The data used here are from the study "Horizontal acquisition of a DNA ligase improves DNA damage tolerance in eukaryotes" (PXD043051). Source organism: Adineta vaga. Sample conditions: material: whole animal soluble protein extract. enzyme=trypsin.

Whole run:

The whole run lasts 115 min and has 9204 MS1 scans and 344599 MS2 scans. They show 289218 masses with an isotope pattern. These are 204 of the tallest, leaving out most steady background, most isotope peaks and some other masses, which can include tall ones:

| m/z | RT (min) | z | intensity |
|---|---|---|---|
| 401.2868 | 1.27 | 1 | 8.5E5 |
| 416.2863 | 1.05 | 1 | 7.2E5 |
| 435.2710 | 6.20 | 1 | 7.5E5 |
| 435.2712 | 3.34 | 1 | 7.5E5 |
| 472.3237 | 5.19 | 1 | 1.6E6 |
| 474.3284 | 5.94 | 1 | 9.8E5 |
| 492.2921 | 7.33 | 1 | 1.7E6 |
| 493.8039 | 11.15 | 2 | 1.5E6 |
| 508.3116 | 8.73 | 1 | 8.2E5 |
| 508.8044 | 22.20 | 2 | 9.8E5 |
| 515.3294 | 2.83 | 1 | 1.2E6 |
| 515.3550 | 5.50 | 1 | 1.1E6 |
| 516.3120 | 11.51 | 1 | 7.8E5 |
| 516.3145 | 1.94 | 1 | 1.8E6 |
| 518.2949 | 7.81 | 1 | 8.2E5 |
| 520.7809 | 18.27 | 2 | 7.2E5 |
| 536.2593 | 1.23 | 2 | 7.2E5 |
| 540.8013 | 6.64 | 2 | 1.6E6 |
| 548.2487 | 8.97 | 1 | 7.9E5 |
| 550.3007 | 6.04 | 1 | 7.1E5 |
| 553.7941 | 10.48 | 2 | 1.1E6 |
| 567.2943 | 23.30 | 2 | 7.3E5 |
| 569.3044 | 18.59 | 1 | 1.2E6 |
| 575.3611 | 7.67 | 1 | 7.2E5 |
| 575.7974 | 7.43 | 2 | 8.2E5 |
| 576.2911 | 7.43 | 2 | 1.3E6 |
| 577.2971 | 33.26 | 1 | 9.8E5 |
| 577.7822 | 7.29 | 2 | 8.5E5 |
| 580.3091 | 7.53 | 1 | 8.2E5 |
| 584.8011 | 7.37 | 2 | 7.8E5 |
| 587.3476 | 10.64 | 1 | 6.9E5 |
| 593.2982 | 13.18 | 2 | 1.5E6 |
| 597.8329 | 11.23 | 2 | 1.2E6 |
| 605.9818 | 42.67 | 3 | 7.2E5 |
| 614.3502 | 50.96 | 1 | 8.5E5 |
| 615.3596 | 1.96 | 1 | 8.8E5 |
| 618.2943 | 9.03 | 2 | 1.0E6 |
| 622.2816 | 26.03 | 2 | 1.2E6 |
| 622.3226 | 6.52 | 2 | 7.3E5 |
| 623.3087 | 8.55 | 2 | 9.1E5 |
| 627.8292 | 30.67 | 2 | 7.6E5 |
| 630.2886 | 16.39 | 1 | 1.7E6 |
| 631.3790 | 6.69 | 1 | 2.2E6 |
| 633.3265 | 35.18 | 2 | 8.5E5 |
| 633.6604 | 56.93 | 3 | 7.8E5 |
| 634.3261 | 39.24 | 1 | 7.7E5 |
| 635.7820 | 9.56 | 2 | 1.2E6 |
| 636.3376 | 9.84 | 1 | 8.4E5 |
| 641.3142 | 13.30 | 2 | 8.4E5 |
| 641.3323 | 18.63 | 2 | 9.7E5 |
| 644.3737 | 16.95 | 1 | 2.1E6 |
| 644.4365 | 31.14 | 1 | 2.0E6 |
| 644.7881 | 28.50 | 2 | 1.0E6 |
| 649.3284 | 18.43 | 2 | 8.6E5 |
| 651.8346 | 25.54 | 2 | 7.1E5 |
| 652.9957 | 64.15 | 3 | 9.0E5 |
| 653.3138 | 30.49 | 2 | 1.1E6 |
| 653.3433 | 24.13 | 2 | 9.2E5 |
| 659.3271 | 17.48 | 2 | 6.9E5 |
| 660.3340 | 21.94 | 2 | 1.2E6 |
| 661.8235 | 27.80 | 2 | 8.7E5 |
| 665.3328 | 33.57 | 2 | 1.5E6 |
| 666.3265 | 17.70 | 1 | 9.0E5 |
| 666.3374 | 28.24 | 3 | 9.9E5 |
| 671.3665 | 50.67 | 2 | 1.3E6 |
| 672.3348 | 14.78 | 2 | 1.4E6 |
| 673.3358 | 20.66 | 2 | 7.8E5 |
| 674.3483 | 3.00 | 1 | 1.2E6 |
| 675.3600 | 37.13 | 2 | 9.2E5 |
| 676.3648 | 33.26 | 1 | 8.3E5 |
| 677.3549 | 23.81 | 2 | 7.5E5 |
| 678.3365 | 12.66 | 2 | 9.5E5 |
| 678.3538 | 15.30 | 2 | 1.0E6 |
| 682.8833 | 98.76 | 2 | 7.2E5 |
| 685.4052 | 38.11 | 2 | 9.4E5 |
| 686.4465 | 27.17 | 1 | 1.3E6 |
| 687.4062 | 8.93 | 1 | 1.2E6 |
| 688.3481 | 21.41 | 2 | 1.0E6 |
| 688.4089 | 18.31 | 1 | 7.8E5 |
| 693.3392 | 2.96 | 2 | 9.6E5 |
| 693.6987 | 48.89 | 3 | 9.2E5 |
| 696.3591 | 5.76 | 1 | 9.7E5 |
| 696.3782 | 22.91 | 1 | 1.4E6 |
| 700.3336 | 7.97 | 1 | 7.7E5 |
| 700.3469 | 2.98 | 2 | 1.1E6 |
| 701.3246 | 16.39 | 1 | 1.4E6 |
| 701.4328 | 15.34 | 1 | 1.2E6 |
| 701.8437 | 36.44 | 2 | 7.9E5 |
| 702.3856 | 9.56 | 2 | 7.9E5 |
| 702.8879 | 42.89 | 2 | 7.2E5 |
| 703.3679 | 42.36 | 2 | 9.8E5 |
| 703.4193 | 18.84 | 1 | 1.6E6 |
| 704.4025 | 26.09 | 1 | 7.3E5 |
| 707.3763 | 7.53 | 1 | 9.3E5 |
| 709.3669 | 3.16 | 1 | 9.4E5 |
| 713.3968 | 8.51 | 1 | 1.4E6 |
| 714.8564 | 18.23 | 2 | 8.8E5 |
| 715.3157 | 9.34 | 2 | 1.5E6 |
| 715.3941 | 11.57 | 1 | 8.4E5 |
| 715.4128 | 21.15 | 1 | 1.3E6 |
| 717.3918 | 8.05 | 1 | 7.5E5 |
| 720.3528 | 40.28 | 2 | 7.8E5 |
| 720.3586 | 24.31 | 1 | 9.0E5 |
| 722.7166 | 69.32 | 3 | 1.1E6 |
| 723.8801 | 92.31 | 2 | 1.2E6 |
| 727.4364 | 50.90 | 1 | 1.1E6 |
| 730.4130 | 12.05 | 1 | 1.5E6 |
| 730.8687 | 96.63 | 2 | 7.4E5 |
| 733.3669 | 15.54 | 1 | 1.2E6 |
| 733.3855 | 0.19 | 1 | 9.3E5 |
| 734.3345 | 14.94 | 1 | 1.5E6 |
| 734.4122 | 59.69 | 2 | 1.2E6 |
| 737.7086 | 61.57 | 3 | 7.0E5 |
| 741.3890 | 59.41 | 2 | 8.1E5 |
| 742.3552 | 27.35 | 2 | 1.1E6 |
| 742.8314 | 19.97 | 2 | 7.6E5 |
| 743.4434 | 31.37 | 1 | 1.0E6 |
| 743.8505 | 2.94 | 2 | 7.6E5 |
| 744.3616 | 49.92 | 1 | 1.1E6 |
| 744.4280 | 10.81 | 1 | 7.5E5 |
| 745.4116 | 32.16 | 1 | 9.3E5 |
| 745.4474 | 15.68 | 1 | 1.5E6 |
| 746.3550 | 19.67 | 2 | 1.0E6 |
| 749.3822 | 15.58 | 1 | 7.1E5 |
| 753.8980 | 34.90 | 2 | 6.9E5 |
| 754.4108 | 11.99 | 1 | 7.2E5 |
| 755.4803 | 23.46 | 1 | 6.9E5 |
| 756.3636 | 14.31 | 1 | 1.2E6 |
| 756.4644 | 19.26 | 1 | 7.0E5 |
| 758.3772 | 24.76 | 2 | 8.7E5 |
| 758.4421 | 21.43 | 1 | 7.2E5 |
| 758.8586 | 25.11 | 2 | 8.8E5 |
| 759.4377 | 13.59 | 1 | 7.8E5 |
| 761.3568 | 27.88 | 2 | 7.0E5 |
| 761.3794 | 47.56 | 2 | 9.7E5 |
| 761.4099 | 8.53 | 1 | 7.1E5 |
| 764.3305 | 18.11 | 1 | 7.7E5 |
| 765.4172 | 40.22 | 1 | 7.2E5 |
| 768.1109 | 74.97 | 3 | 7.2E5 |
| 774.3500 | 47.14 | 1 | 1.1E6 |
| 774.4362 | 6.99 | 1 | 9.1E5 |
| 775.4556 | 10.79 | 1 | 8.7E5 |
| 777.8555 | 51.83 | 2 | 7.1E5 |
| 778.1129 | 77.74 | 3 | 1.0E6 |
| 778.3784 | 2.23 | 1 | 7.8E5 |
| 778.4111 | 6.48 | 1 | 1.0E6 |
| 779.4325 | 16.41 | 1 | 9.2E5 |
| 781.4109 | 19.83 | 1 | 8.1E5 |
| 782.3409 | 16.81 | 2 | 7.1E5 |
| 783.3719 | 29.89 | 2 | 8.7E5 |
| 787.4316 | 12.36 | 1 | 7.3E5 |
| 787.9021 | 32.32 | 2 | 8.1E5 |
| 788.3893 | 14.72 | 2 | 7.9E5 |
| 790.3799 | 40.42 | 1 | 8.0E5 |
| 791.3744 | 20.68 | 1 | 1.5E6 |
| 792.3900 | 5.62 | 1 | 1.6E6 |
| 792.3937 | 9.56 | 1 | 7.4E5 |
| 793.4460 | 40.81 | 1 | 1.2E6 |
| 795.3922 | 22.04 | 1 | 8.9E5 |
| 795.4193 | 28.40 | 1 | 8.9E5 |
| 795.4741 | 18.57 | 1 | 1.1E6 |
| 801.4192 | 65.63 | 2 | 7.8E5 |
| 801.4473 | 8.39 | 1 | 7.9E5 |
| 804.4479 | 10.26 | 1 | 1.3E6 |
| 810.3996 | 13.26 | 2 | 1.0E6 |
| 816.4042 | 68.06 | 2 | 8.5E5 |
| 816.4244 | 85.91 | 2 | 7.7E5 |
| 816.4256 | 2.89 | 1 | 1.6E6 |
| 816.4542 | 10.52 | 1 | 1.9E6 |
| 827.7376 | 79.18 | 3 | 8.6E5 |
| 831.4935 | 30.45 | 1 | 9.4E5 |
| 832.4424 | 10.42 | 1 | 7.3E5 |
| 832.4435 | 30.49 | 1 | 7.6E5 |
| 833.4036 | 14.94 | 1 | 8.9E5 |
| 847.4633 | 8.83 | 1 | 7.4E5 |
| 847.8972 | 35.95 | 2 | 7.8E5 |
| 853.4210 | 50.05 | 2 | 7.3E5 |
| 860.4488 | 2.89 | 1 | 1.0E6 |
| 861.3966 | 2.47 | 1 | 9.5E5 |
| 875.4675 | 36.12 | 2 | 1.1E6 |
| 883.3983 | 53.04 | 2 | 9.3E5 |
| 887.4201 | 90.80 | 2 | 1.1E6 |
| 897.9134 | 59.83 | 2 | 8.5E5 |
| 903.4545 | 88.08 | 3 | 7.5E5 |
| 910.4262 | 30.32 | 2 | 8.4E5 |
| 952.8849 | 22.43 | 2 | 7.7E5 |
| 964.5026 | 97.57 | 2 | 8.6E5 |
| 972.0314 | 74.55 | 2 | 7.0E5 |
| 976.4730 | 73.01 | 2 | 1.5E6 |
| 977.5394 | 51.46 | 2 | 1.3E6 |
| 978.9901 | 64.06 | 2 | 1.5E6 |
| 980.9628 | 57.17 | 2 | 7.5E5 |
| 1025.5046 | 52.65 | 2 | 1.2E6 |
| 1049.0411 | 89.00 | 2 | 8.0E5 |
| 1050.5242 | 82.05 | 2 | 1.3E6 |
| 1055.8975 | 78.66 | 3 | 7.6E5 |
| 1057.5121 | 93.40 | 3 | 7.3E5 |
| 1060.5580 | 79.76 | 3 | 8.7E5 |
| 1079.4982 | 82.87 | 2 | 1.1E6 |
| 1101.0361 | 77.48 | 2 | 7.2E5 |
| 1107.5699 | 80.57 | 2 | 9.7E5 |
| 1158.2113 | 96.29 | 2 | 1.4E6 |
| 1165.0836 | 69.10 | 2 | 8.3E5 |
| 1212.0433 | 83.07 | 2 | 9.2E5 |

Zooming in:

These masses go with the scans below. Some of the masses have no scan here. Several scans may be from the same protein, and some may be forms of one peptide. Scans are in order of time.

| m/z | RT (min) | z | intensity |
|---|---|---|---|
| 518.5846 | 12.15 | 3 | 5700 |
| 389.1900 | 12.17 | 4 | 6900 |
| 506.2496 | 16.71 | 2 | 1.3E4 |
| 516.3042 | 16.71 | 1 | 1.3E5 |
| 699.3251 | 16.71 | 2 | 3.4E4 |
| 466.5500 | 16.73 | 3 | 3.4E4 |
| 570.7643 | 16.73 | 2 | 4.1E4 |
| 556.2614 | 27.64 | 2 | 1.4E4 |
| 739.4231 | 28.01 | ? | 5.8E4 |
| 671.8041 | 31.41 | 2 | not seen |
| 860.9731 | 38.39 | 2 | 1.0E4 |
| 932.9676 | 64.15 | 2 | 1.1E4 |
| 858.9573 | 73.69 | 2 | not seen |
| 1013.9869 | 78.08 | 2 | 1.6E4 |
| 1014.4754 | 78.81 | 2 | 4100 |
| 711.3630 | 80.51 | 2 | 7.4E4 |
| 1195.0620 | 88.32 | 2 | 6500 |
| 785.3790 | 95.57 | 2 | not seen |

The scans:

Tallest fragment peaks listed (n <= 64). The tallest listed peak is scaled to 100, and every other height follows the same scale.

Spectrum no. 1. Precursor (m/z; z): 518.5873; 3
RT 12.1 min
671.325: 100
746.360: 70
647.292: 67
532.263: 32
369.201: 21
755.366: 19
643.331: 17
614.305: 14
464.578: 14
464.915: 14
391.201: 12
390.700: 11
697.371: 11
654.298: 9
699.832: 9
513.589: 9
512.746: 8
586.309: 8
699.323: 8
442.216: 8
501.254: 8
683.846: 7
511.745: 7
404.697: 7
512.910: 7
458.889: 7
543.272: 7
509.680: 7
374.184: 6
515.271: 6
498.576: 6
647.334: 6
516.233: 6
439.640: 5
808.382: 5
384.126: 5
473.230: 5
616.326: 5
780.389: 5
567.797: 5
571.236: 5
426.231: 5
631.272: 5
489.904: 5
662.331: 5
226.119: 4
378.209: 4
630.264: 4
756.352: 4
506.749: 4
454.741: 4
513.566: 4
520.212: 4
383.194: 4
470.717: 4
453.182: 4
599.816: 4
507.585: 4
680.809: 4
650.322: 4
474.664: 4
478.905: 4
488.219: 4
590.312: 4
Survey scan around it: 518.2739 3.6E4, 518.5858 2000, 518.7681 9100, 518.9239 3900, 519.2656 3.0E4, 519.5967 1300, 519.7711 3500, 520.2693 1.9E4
Peptide candidates: {"RAWEAGHVDYHGR": "99%"}
Source protein: glycogenin glucosyltransferase (XAT740_LOCUS18175, A0A814NX25, Adineta ricciae)
Interpreted peaks:
369.201  y3
404.697  b7^2
442.216  y7^2
511.745  b9^2
512.910  p-NH3^3
515.271  a4
532.263  y4
543.272  b4
586.309  a5
614.305  b5
630.264  y5-NH3
643.331  a6
647.292  y5
654.298  b6-NH3
671.325  b6
699.323  y12^2
746.360  y6
780.389  a7
808.382  b7

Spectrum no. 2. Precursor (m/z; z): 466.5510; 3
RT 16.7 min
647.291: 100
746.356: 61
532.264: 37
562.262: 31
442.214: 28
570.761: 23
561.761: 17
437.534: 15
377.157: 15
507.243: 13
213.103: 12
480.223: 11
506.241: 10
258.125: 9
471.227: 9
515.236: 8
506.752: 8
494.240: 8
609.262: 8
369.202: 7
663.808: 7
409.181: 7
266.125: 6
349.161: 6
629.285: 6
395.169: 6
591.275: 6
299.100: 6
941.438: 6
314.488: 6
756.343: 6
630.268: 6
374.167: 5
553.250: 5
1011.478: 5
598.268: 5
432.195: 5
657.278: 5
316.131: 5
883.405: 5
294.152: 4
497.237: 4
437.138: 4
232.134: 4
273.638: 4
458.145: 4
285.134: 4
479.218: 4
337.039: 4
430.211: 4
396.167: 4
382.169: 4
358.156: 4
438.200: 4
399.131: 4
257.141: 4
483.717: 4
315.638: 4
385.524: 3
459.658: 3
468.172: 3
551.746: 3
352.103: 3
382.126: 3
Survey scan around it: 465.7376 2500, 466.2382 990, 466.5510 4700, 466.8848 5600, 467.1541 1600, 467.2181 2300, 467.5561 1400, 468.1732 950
Against scan 1, this peptide measures about 156.11 Da lighter. Shared peaks include that scan's y3, y4, y5, y6 and y7^2.
Peptide candidates: {"AWEAGHVDYHGR": "99%"}
Source protein: glycogenin glucosyltransferase (XAT740_LOCUS18175, A0A814NX25, Adineta ricciae)
Interpreted peaks:
258.125  b2
266.125  AGH internal
315.638  y5-NH3^2
316.131  WE internal
369.202  y3
395.169  EAGH internal
409.181  GHVD internal
442.214  y7^2
497.237  y9-H2O^2
506.241  y9^2
515.236  y4-NH3
532.264  y4
561.761  y10-H2O^2
570.761  y10^2
629.285  y5-H2O
630.268  y5-NH3
647.291  y5
663.808  y11^2
746.356  y6
883.405  y7
1011.478  y9

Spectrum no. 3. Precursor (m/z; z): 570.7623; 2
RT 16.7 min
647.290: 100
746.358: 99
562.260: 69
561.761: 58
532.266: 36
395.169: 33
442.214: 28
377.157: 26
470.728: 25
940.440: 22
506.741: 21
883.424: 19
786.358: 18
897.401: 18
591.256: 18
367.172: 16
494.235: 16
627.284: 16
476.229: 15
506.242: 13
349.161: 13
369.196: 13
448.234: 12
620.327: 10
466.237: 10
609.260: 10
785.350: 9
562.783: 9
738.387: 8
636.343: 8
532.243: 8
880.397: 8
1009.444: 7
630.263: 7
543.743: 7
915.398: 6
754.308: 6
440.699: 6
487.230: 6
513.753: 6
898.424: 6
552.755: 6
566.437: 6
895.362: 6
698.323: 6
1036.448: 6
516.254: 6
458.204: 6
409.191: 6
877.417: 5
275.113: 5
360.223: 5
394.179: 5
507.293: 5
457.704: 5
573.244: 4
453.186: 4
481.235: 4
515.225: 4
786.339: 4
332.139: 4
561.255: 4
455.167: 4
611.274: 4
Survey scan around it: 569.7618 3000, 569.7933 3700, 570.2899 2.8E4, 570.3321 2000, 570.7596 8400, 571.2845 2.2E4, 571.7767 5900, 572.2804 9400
Compared with scan 2, the neutral mass is about 257.12 Da lighter. The two peak together, so the shorter may have broken off the longer in the ion source. The peaks in common include scan 2's y3, y4, y5, y6, y7, y7^2 and y9^2.
Peptide candidates: {"EAGHVDYHGR": "99%"}
Source protein: glycogenin glucosyltransferase (XAT740_LOCUS18175, A0A814NX25, Adineta ricciae)
Interpreted peaks:
367.172  a4
369.196  y3
377.157  b4-H2O
395.169  b4
442.214  y7^2
470.728  y8^2
476.229  b5-H2O
494.235  b5
506.242  y9^2
515.225  HVDY internal
532.266  y4
561.761  p-H2O^2
562.260  p-NH3^2
591.256  b6-H2O
609.260  b6
630.263  y5-NH3
647.290  y5
746.358  y6
754.308  b7-H2O
883.424  y7
940.440  y8

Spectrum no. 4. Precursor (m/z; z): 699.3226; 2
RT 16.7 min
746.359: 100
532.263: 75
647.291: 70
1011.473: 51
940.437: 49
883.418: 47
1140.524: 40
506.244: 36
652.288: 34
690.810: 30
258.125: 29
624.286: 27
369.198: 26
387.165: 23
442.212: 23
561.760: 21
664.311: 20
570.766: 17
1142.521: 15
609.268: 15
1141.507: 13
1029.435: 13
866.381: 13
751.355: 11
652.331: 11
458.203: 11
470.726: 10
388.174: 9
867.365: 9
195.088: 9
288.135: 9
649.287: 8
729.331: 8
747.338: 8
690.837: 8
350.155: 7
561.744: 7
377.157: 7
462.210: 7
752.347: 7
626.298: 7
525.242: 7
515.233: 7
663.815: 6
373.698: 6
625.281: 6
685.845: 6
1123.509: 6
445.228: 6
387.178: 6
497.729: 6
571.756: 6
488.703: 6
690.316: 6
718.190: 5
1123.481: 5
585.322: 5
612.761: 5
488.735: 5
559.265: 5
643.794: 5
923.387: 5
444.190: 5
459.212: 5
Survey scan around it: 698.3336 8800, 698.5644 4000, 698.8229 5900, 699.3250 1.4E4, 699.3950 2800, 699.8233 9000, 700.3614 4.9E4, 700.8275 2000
The same neutral mass as scan 2, in a different charge state and at about the same time. The peaks in common include scan 2's y5, y6, y7, y7^2, y9, y9^2, y10^2 and y11^2.
Peptide candidates: {"AWEAGHVDYHGR": "99%"}
Source protein: glycogenin glucosyltransferase (XAT740_LOCUS18175, A0A814NX25, Adineta ricciae)
Interpreted peaks:
195.088  GH internal
258.125  b2
369.198  y3
387.165  b3
442.212  y7^2
444.190  WEAG internal
458.203  b4
462.210  y8-NH3^2
470.726  y8^2
497.729  y9-NH3^2
506.244  y9^2
515.233  b5
532.263  y4
561.760  y10-H2O^2
570.766  y10^2
624.286  a6
647.291  y5
652.288  b6
663.815  y11^2
690.316  p-H2O^2
690.810  p-NH3^2
729.331  y6-NH3
746.359  y6
751.355  b7
866.381  b8
883.418  y7
940.437  y8
1011.473  y9
1029.435  b9
1123.481  y10-NH3
1140.524  y10

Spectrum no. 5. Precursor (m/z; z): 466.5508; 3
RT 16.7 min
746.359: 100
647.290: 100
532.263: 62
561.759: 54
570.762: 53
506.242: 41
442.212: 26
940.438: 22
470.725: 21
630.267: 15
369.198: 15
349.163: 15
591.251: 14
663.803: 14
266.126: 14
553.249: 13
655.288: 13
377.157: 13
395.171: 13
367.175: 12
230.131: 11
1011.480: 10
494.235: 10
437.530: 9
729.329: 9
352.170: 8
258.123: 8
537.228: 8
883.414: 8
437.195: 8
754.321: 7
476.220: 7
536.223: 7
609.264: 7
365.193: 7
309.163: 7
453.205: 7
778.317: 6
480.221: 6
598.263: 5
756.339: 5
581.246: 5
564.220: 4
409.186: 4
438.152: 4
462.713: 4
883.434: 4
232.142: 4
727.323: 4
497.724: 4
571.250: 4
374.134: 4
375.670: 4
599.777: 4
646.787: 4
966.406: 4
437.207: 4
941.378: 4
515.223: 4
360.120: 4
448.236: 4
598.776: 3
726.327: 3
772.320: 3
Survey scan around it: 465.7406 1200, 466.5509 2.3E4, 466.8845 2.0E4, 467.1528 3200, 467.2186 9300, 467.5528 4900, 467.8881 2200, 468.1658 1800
Same neutral mass as scan 4, in a different charge state and at about the same time. Recurring here: that scan's y7, y7^2, y8, y8^2, y9, y9^2, y10^2 and y11^2.
Peptide candidates: {"AWEAGHVDYHGR": "99%"}
Source protein: glycogenin glucosyltransferase (XAT740_LOCUS18175, A0A814NX25, Adineta ricciae)
Interpreted peaks:
230.131  a2
232.142  y2
258.123  b2
266.126  AGH internal
352.170  y3-NH3
365.193  AGHV internal
367.175  b7-H2O^2
369.198  y3
409.186  GHVD internal
442.212  y7^2
470.725  y8^2
497.724  y9-NH3^2
506.242  y9^2
515.223  b5
532.263  y4
561.759  y10-H2O^2
570.762  y10^2
630.267  y5-NH3
647.290  y5
655.288  y11-NH3^2
663.803  y11^2
729.329  y6-NH3
746.359  y6
883.414  y7
940.438  y8
1011.480  y9

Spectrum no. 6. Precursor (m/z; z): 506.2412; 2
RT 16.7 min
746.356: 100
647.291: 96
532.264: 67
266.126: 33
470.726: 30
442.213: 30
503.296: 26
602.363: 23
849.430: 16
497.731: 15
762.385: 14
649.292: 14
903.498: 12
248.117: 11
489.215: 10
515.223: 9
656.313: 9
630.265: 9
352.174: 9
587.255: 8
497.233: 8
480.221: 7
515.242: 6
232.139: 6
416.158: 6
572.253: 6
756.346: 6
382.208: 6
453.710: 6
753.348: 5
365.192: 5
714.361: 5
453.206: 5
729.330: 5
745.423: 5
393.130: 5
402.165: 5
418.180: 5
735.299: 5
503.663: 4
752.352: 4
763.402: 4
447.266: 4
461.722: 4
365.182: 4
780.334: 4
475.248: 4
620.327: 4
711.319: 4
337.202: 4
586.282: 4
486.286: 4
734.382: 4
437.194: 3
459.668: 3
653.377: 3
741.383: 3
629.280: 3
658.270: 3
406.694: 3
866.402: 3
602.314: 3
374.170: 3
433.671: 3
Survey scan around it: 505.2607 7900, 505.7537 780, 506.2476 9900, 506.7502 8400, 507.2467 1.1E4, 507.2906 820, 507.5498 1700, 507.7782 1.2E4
Relative to scan 3, the neutral mass is about 129.04 Da lighter. The two peak together, so the shorter may have broken off the longer in the ion source. The peaks in common include scan 3's y4, y5, y6, y7^2 and y8^2. Moved by the same mass: that scan's b4 to 266.126 (b3 here), b5 to 365.192 (b4 here), b6 to 480.221 (b5 here).
Peptide candidates: {"AGHVDYHGR": "99%"}
Source protein: glycogenin glucosyltransferase (XAT740_LOCUS18175, A0A814NX25, Adineta ricciae)
Interpreted peaks:
232.139  y2
248.117  b3-H2O
266.126  b3
352.174  y3-NH3
365.192  b4
416.158  DYH internal
442.213  y7^2
461.722  y8-H2O^2
470.726  y8^2
480.221  b5
497.233  p-H2O^2
497.731  p-NH3^2
515.223  HVDY internal
515.242  y4-NH3
532.264  y4
629.280  y5-H2O
630.265  y5-NH3
647.291  y5
729.330  y6-NH3
746.356  y6
752.352  a7
780.334  b7
866.402  y7-NH3

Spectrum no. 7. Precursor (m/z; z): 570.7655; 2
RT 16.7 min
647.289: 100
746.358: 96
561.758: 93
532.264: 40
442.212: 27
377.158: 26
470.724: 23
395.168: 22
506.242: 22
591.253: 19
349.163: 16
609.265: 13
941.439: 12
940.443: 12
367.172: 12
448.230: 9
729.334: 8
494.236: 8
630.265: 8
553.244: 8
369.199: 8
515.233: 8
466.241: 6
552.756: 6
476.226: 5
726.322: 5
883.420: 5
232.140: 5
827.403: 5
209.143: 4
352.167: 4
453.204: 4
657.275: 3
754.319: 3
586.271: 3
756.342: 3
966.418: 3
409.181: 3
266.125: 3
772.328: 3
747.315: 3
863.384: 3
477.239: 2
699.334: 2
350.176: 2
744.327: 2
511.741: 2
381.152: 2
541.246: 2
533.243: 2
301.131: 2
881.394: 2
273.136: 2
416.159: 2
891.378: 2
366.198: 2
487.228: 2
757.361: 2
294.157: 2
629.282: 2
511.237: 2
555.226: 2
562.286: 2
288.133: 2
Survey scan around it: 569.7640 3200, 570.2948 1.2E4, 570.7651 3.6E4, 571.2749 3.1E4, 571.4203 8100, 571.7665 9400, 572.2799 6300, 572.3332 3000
Same precursor as scan 3 and at about the same time. Recurring here: that scan's y4, y5, y6, y7, y7^2, y8, y8^2 and y9^2.
Peptide candidates: {"EAGHVDYHGR": "99%"}
Source protein: glycogenin glucosyltransferase (XAT740_LOCUS18175, A0A814NX25, Adineta ricciae)
Interpreted peaks:
232.140  y2
266.125  AGH internal
273.136  YH-CO internal
294.157  GHV internal
301.131  YH internal
367.172  a4
369.199  y3
377.158  b4-H2O
395.168  b4
409.181  GHVD internal
416.159  DYH internal
442.212  y7^2
466.241  a5
470.724  y8^2
476.226  b5-H2O
494.236  b5
506.242  y9^2
515.233  y4-NH3
532.264  y4
561.758  p-H2O^2
591.253  b6-H2O
609.265  b6
629.282  y5-H2O
630.265  y5-NH3
647.289  y5
729.334  y6-NH3
746.358  y6
754.319  b7-H2O
772.328  b7
883.420  y7
891.378  b8-H2O
940.443  y8
941.439  y8+i
966.418  b9

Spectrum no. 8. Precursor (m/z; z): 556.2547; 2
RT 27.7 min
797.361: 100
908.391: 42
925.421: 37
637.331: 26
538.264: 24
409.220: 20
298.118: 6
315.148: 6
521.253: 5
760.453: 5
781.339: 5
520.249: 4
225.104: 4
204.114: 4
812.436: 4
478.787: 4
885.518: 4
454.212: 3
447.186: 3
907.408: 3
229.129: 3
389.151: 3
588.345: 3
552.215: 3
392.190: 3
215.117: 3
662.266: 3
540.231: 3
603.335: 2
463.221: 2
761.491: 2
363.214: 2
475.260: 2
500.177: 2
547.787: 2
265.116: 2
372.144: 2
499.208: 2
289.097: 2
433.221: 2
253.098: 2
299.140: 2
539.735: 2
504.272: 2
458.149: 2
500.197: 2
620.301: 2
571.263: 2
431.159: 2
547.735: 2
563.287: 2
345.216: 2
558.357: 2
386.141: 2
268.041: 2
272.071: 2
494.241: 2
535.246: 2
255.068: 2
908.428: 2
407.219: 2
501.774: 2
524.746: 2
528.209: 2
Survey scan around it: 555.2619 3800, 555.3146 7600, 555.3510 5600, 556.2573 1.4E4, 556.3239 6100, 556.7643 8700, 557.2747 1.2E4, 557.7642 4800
Peptide candidates: {"WQC[Carbamidomethyl]VEYAR": "99%"}
Source protein: Peptidase C51 domain-containing protein (EDS130_LOCUS41354, A0A815RM67, Adineta ricciae)
Interpreted peaks:
229.129  y2-NH3
289.097  QC[Carbamidomethyl] internal
298.118  b2-NH3
315.148  b2
389.151  C[Carbamidomethyl]VE internal
392.190  y3-NH3
409.220  y3
447.186  a3
454.212  y7-H2O^2
458.149  b3-NH3
463.221  y7^2
520.249  y4-H2O
538.264  y4
547.735  p-NH3^2
552.215  C[Carbamidomethyl]VEY internal
620.301  y5-NH3
637.331  y5
797.361  y6
907.408  y7-H2O
908.391  y7-NH3
925.421  y7

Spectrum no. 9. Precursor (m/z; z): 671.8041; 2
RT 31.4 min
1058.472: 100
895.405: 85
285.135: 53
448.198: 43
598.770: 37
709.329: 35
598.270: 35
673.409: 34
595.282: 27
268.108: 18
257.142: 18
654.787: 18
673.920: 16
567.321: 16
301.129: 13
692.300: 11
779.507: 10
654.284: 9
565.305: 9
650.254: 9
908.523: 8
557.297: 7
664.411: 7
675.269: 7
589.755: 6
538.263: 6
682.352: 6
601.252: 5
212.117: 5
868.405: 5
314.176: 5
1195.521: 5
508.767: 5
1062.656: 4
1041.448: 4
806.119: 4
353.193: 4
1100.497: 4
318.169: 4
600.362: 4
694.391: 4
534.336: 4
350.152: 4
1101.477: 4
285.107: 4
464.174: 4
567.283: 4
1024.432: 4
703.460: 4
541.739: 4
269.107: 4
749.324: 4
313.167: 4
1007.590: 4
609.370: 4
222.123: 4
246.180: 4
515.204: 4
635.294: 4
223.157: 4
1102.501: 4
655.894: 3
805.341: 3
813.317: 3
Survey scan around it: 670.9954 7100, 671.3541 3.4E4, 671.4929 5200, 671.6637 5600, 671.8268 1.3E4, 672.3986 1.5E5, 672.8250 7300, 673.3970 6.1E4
Peptide candidates: {"FHYWNGEYAR": "99%"}
Source protein: Peptidase C51 domain-containing protein (EDS130_LOCUS41354, A0A815RM67, Adineta ricciae)
Interpreted peaks:
257.142  a2
285.135  b2
301.129  HY internal
350.152  YW internal
448.198  b3
538.263  y4
589.755  y9-NH3^2
595.282  y5
598.270  y9^2
598.770  y9^2+i
601.252  HYWN internal
692.300  y6-NH3
709.329  y6
805.341  b6
895.405  y7
1041.448  y8-NH3
1058.472  y8
1195.521  y9

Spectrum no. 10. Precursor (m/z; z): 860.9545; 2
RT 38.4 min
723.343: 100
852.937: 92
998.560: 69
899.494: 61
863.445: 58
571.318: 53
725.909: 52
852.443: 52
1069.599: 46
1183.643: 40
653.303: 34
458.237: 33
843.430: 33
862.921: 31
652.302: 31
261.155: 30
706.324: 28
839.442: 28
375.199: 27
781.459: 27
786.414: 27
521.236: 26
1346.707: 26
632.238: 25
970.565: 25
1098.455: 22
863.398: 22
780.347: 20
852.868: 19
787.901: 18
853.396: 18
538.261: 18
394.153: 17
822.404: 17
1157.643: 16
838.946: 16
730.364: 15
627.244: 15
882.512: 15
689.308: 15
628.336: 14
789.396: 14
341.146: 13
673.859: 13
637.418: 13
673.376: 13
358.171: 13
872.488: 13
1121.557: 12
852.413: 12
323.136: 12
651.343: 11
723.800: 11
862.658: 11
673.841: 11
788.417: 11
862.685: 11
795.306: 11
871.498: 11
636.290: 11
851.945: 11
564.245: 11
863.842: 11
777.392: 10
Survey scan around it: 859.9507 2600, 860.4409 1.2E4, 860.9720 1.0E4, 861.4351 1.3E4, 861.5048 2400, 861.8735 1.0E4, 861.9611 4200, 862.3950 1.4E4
Peptide candidates: no confident match

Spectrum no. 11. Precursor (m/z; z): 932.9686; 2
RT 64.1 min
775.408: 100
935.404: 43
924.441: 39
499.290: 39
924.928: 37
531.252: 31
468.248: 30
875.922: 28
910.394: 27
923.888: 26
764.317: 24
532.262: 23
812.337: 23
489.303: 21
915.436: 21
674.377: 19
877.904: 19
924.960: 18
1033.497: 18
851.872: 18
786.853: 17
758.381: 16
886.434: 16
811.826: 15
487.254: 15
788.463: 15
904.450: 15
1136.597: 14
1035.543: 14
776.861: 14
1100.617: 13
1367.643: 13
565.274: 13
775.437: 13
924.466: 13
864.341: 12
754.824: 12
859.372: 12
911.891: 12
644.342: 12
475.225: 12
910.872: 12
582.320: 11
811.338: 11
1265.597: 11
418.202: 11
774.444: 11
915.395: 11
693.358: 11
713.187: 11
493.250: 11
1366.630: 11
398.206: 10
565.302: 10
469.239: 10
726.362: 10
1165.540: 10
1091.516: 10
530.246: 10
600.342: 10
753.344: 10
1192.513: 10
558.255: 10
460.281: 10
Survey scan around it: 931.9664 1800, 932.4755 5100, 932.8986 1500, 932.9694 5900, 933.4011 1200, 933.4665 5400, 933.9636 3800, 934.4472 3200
Peptide candidates: no peptide assigned

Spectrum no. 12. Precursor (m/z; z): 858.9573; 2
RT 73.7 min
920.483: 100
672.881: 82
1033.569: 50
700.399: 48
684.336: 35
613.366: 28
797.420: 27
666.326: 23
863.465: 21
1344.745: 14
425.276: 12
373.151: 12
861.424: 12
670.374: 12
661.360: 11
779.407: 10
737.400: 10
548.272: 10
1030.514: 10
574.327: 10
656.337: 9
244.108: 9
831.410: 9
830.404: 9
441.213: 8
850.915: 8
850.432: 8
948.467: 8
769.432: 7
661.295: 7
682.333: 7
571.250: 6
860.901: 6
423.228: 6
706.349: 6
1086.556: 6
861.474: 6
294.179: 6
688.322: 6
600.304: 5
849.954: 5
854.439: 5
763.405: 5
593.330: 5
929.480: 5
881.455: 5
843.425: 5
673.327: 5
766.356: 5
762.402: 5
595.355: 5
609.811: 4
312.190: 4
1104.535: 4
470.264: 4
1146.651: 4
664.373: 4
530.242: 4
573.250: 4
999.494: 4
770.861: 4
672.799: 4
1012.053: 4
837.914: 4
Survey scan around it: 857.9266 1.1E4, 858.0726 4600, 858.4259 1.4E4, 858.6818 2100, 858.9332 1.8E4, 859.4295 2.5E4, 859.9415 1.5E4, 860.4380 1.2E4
Peptide candidates: {"GWEPTILGYSPQGALK": "99%"}
Source protein: Mitochondrial carrier protein (IZO911_LOCUS24413, A0A814MRJ7, Adineta steineri)
Interpreted peaks:
244.108  b2
294.179  PTI-H2O internal
312.190  PTI internal
373.151  b3
423.228  y8-H2O^2
425.276  PTIL internal
571.250  b5
613.366  y6
656.337  a6
666.326  b6-H2O
672.881  y13^2
684.336  b6
700.399  y7
737.400  y14^2
779.407  b7-H2O
797.420  b7
849.954  p-H2O^2
850.432  p-NH3^2
854.439  b8
863.465  y8
920.483  y9
999.494  b9-H2O
1033.569  y10
1104.535  b10
1146.651  y11
1344.745  y13

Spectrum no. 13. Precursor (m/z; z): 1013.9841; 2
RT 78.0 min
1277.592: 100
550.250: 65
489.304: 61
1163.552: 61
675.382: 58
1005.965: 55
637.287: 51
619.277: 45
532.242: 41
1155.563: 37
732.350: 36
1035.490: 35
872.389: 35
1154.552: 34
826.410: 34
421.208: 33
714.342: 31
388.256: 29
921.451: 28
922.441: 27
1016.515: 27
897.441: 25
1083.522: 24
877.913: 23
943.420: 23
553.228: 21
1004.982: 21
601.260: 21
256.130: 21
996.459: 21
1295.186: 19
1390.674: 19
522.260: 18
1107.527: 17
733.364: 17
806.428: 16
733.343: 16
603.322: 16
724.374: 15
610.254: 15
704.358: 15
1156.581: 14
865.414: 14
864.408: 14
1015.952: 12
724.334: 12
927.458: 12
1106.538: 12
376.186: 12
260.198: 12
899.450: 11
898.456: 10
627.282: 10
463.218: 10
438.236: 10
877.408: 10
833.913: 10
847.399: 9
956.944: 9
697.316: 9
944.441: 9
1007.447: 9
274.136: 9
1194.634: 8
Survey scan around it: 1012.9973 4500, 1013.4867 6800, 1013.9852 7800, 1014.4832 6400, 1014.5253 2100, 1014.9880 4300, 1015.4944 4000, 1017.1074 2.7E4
Peptide candidates: {"SSVFESVEGANNMWTQLK": "99%"}
Source protein: a variant or close relative of Peptidase C51 domain-containing protein (EDS130_LOCUS41354, A0A815RM67, Adineta ricciae)
Interpreted peaks:
256.130  b3-H2O
260.198  y2
274.136  b3
376.186  VFE internal
388.256  y3
421.208  b4
463.218  SVFE internal
489.304  y4
522.260  a5
532.242  b5-H2O
550.250  b5
619.277  b6-H2O
637.287  b6
675.382  y5
806.428  y6
877.408  y15^2
1004.982  p-H2O^2
1016.515  y8-H2O
1390.674  y12

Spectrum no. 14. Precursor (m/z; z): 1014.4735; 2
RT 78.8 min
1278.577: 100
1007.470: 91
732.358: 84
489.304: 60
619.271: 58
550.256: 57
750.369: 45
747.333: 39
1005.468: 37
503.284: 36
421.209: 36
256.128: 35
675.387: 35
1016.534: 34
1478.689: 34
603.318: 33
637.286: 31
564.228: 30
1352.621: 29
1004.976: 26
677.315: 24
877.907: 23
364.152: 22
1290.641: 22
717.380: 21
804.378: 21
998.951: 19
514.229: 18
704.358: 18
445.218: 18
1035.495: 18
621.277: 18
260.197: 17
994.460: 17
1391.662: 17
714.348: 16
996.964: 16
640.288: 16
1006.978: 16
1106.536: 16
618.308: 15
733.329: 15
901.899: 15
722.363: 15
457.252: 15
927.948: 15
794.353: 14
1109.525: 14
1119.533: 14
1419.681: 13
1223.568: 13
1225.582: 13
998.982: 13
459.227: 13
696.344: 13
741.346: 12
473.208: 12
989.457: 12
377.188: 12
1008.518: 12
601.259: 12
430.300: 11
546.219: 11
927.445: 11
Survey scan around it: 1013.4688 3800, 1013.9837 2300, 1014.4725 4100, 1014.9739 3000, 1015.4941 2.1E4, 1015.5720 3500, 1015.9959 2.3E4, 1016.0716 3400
Relative to scan 13, the neutral mass is about 0.98 Da heavier. Recurring here: scan 13's b4, b5, b6, y2, y4 and y5. Shifted by that mass, divided by the ion's charge: that scan's y12 to 1391.662, y15^2 to 877.907.
Peptide candidates: {"SSVFESVEGANN[Deamidated]MWTQLK": "55%", "SSVFESVEGAN[Deamidated]NMWTQLK": "40%"}
Source protein: a variant or close relative of Peptidase C51 domain-containing protein (EDS130_LOCUS41354, A0A815RM67, Adineta ricciae)
Interpreted peaks, assuming the first:
256.128  b3-H2O
260.197  y2
364.152  FES internal
421.209  b4
489.304  y4
550.256  b5
619.271  b6-H2O
637.286  b6
675.387  y5
696.344  y12^2
804.378  y14^2
877.907  y15^2
927.445  y16^2
927.948  y16^2+i
1005.468  p-H2O^2
1035.495  y8
1106.536  y9
1391.662  y12
1478.689  y13

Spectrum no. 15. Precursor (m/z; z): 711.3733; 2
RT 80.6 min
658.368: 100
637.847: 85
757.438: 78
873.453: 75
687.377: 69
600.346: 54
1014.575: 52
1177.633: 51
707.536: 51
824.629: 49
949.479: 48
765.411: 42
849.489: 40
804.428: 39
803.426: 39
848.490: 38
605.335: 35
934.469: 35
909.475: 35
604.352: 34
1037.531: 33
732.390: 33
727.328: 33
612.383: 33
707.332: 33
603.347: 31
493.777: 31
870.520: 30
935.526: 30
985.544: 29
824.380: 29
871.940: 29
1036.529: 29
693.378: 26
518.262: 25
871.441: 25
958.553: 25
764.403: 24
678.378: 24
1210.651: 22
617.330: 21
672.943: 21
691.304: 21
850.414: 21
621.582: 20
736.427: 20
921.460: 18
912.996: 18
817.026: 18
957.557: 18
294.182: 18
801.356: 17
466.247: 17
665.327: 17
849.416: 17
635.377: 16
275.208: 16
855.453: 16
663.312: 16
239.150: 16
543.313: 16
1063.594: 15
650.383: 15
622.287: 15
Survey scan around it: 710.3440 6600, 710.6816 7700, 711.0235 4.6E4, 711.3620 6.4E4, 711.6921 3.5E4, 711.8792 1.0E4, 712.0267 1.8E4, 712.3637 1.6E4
Peptide candidates: {"FPYGSIVPLWSR": "90%"}
Source protein: Mitochondrial carrier protein (IZO911_LOCUS24413, A0A814MRJ7, Adineta steineri)
Interpreted peaks:
518.262  PYGSI internal
543.313  y4-H2O
617.330  PYGSIV internal
637.847  y11^2
658.368  y5
665.327  b6
757.438  y6
764.403  b7
870.520  y7
957.557  y8
1014.575  y9
1177.633  y10

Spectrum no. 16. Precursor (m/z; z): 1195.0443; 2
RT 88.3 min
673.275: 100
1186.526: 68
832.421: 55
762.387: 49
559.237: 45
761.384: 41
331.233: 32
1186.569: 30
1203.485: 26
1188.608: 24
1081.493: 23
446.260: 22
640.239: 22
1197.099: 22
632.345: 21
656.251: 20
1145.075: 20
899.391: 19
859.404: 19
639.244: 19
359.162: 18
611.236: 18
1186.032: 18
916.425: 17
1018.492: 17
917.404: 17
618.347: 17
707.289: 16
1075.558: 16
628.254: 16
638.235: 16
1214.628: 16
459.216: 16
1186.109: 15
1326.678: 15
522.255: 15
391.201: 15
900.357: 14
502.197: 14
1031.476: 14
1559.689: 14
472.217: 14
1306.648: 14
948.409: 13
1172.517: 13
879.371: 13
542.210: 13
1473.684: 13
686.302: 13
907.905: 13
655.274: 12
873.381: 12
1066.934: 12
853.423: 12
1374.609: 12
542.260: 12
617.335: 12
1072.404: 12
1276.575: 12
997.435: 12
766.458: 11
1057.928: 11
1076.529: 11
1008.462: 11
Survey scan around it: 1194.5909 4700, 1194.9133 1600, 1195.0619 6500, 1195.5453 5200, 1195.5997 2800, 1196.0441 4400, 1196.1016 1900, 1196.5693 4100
Peptide candidates: {"LDTNDNPFGDNPAWAEWDAIK": "99%"}
Source protein: Alpha-L-rhamnosidase six-hairpin glycosidase domain-containing protein (EDS130_LOCUS44251, A0A815WK16, Adineta ricciae)
Interpreted peaks:
331.233  y3
446.260  y4
542.210  b5-NH3
559.237  b5
632.345  y5
655.274  b6-H2O
656.251  b6-NH3
673.275  b6
761.384  y6
832.421  y7
899.391  b8-H2O
900.357  b8-NH3
917.404  b8
1018.492  y8
1072.404  b10-NH3
1186.032  p-H2O^2
1186.526  p-NH3^2
1186.569  y10
1203.485  b11

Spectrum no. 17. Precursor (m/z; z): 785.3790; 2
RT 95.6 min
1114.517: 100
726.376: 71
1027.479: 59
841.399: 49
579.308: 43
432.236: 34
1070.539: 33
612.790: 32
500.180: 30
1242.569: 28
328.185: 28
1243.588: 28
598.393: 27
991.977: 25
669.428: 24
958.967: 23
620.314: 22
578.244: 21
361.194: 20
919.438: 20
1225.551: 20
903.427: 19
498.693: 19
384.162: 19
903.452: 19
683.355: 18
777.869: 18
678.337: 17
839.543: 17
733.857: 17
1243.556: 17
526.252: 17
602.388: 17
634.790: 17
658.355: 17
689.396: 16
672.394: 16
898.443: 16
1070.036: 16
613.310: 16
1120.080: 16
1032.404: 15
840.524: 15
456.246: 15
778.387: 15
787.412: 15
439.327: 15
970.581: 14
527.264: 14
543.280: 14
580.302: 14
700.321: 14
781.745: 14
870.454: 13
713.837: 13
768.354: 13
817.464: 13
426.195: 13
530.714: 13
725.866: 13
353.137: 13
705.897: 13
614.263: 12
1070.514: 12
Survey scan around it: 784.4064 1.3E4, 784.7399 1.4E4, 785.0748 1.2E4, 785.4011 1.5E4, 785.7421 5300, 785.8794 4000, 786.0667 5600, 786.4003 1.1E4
Peptide candidates: {"DVIQSWDFFAWR": "99%"}
Source protein: Uncharacterized protein (EDS130_LOCUS15374, A0A814HJW8, Adineta ricciae)
Interpreted peaks:
328.185  b3
361.194  y2
432.236  y3
456.246  b4
526.252  b5-NH3
543.280  b5
579.308  y4
612.790  y9-H2O^2
678.337  y10^2
726.376  y5
841.399  y6
1027.479  y7
1114.517  y8
1225.551  y9-NH3
1242.569  y9

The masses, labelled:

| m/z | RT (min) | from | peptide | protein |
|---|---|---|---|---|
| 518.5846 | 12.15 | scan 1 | RAWEAGHVDYHGR | glycogenin glucosyltransferase (A0A814NX25) |
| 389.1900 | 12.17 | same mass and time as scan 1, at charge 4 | RAWEAGHVDYHGR | glycogenin glucosyltransferase (A0A814NX25) |
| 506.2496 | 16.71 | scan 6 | AGHVDYHGR | glycogenin glucosyltransferase (A0A814NX25) |
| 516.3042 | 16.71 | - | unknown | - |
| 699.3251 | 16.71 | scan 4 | AWEAGHVDYHGR | glycogenin glucosyltransferase (A0A814NX25) |
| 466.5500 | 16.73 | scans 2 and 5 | AWEAGHVDYHGR | glycogenin glucosyltransferase (A0A814NX25) |
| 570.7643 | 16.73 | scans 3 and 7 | EAGHVDYHGR | glycogenin glucosyltransferase (A0A814NX25) |
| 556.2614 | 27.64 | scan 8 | WQC[Carbamidomethyl]VEYAR | Peptidase C51 domain-containing protein (A0A815RM67) |
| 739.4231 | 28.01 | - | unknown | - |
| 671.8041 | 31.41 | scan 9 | FHYWNGEYAR | Peptidase C51 domain-containing protein (A0A815RM67) |
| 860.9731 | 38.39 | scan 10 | unknown | - |
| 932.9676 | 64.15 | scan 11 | unknown | - |
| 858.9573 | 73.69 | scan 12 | GWEPTILGYSPQGALK | Mitochondrial carrier protein (A0A814MRJ7) |
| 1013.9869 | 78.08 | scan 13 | SSVFESVEGANNMWTQLK | a variant or close relative of Peptidase C51 domain-containing protein (A0A815RM67) |
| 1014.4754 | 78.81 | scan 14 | SSVFESVEGANN[Deamidated]MWTQLK (site uncertain) | a variant or close relative of Peptidase C51 domain-containing protein (A0A815RM67) |
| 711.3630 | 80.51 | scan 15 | FPYGSIVPLWSR | Mitochondrial carrier protein (A0A814MRJ7) |
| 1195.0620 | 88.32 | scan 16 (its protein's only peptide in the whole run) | LDTNDNPFGDNPAWAEWDAIK | Alpha-L-rhamnosidase six-hairpin glycosidase domain-containing protein (A0A815WK16) (rests on one peptide) |
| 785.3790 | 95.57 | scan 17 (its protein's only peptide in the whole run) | DVIQSWDFFAWR | Uncharacterized protein (A0A814HJW8) (rests on one peptide) |

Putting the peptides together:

- Scans 1, 2, 3, 4, 5, 6 and 7: 4 peptides of glycogenin glucosyltransferase (XAT740_LOCUS18175, A0A814NX25, Adineta ricciae). These scans cover residues 422-434 of its 504 residues.
- Scans 8, 9, 13 and 14: 3 peptides of Peptidase C51 domain-containing protein (EDS130_LOCUS41354, A0A815RM67, Adineta ricciae) or of its close relatives.
- Scans 12 and 15: 2 peptides of Mitochondrial carrier protein (IZO911_LOCUS24413, A0A814MRJ7, Adineta steineri). These scans cover residues 83-98 and 179-190 of its 315 residues.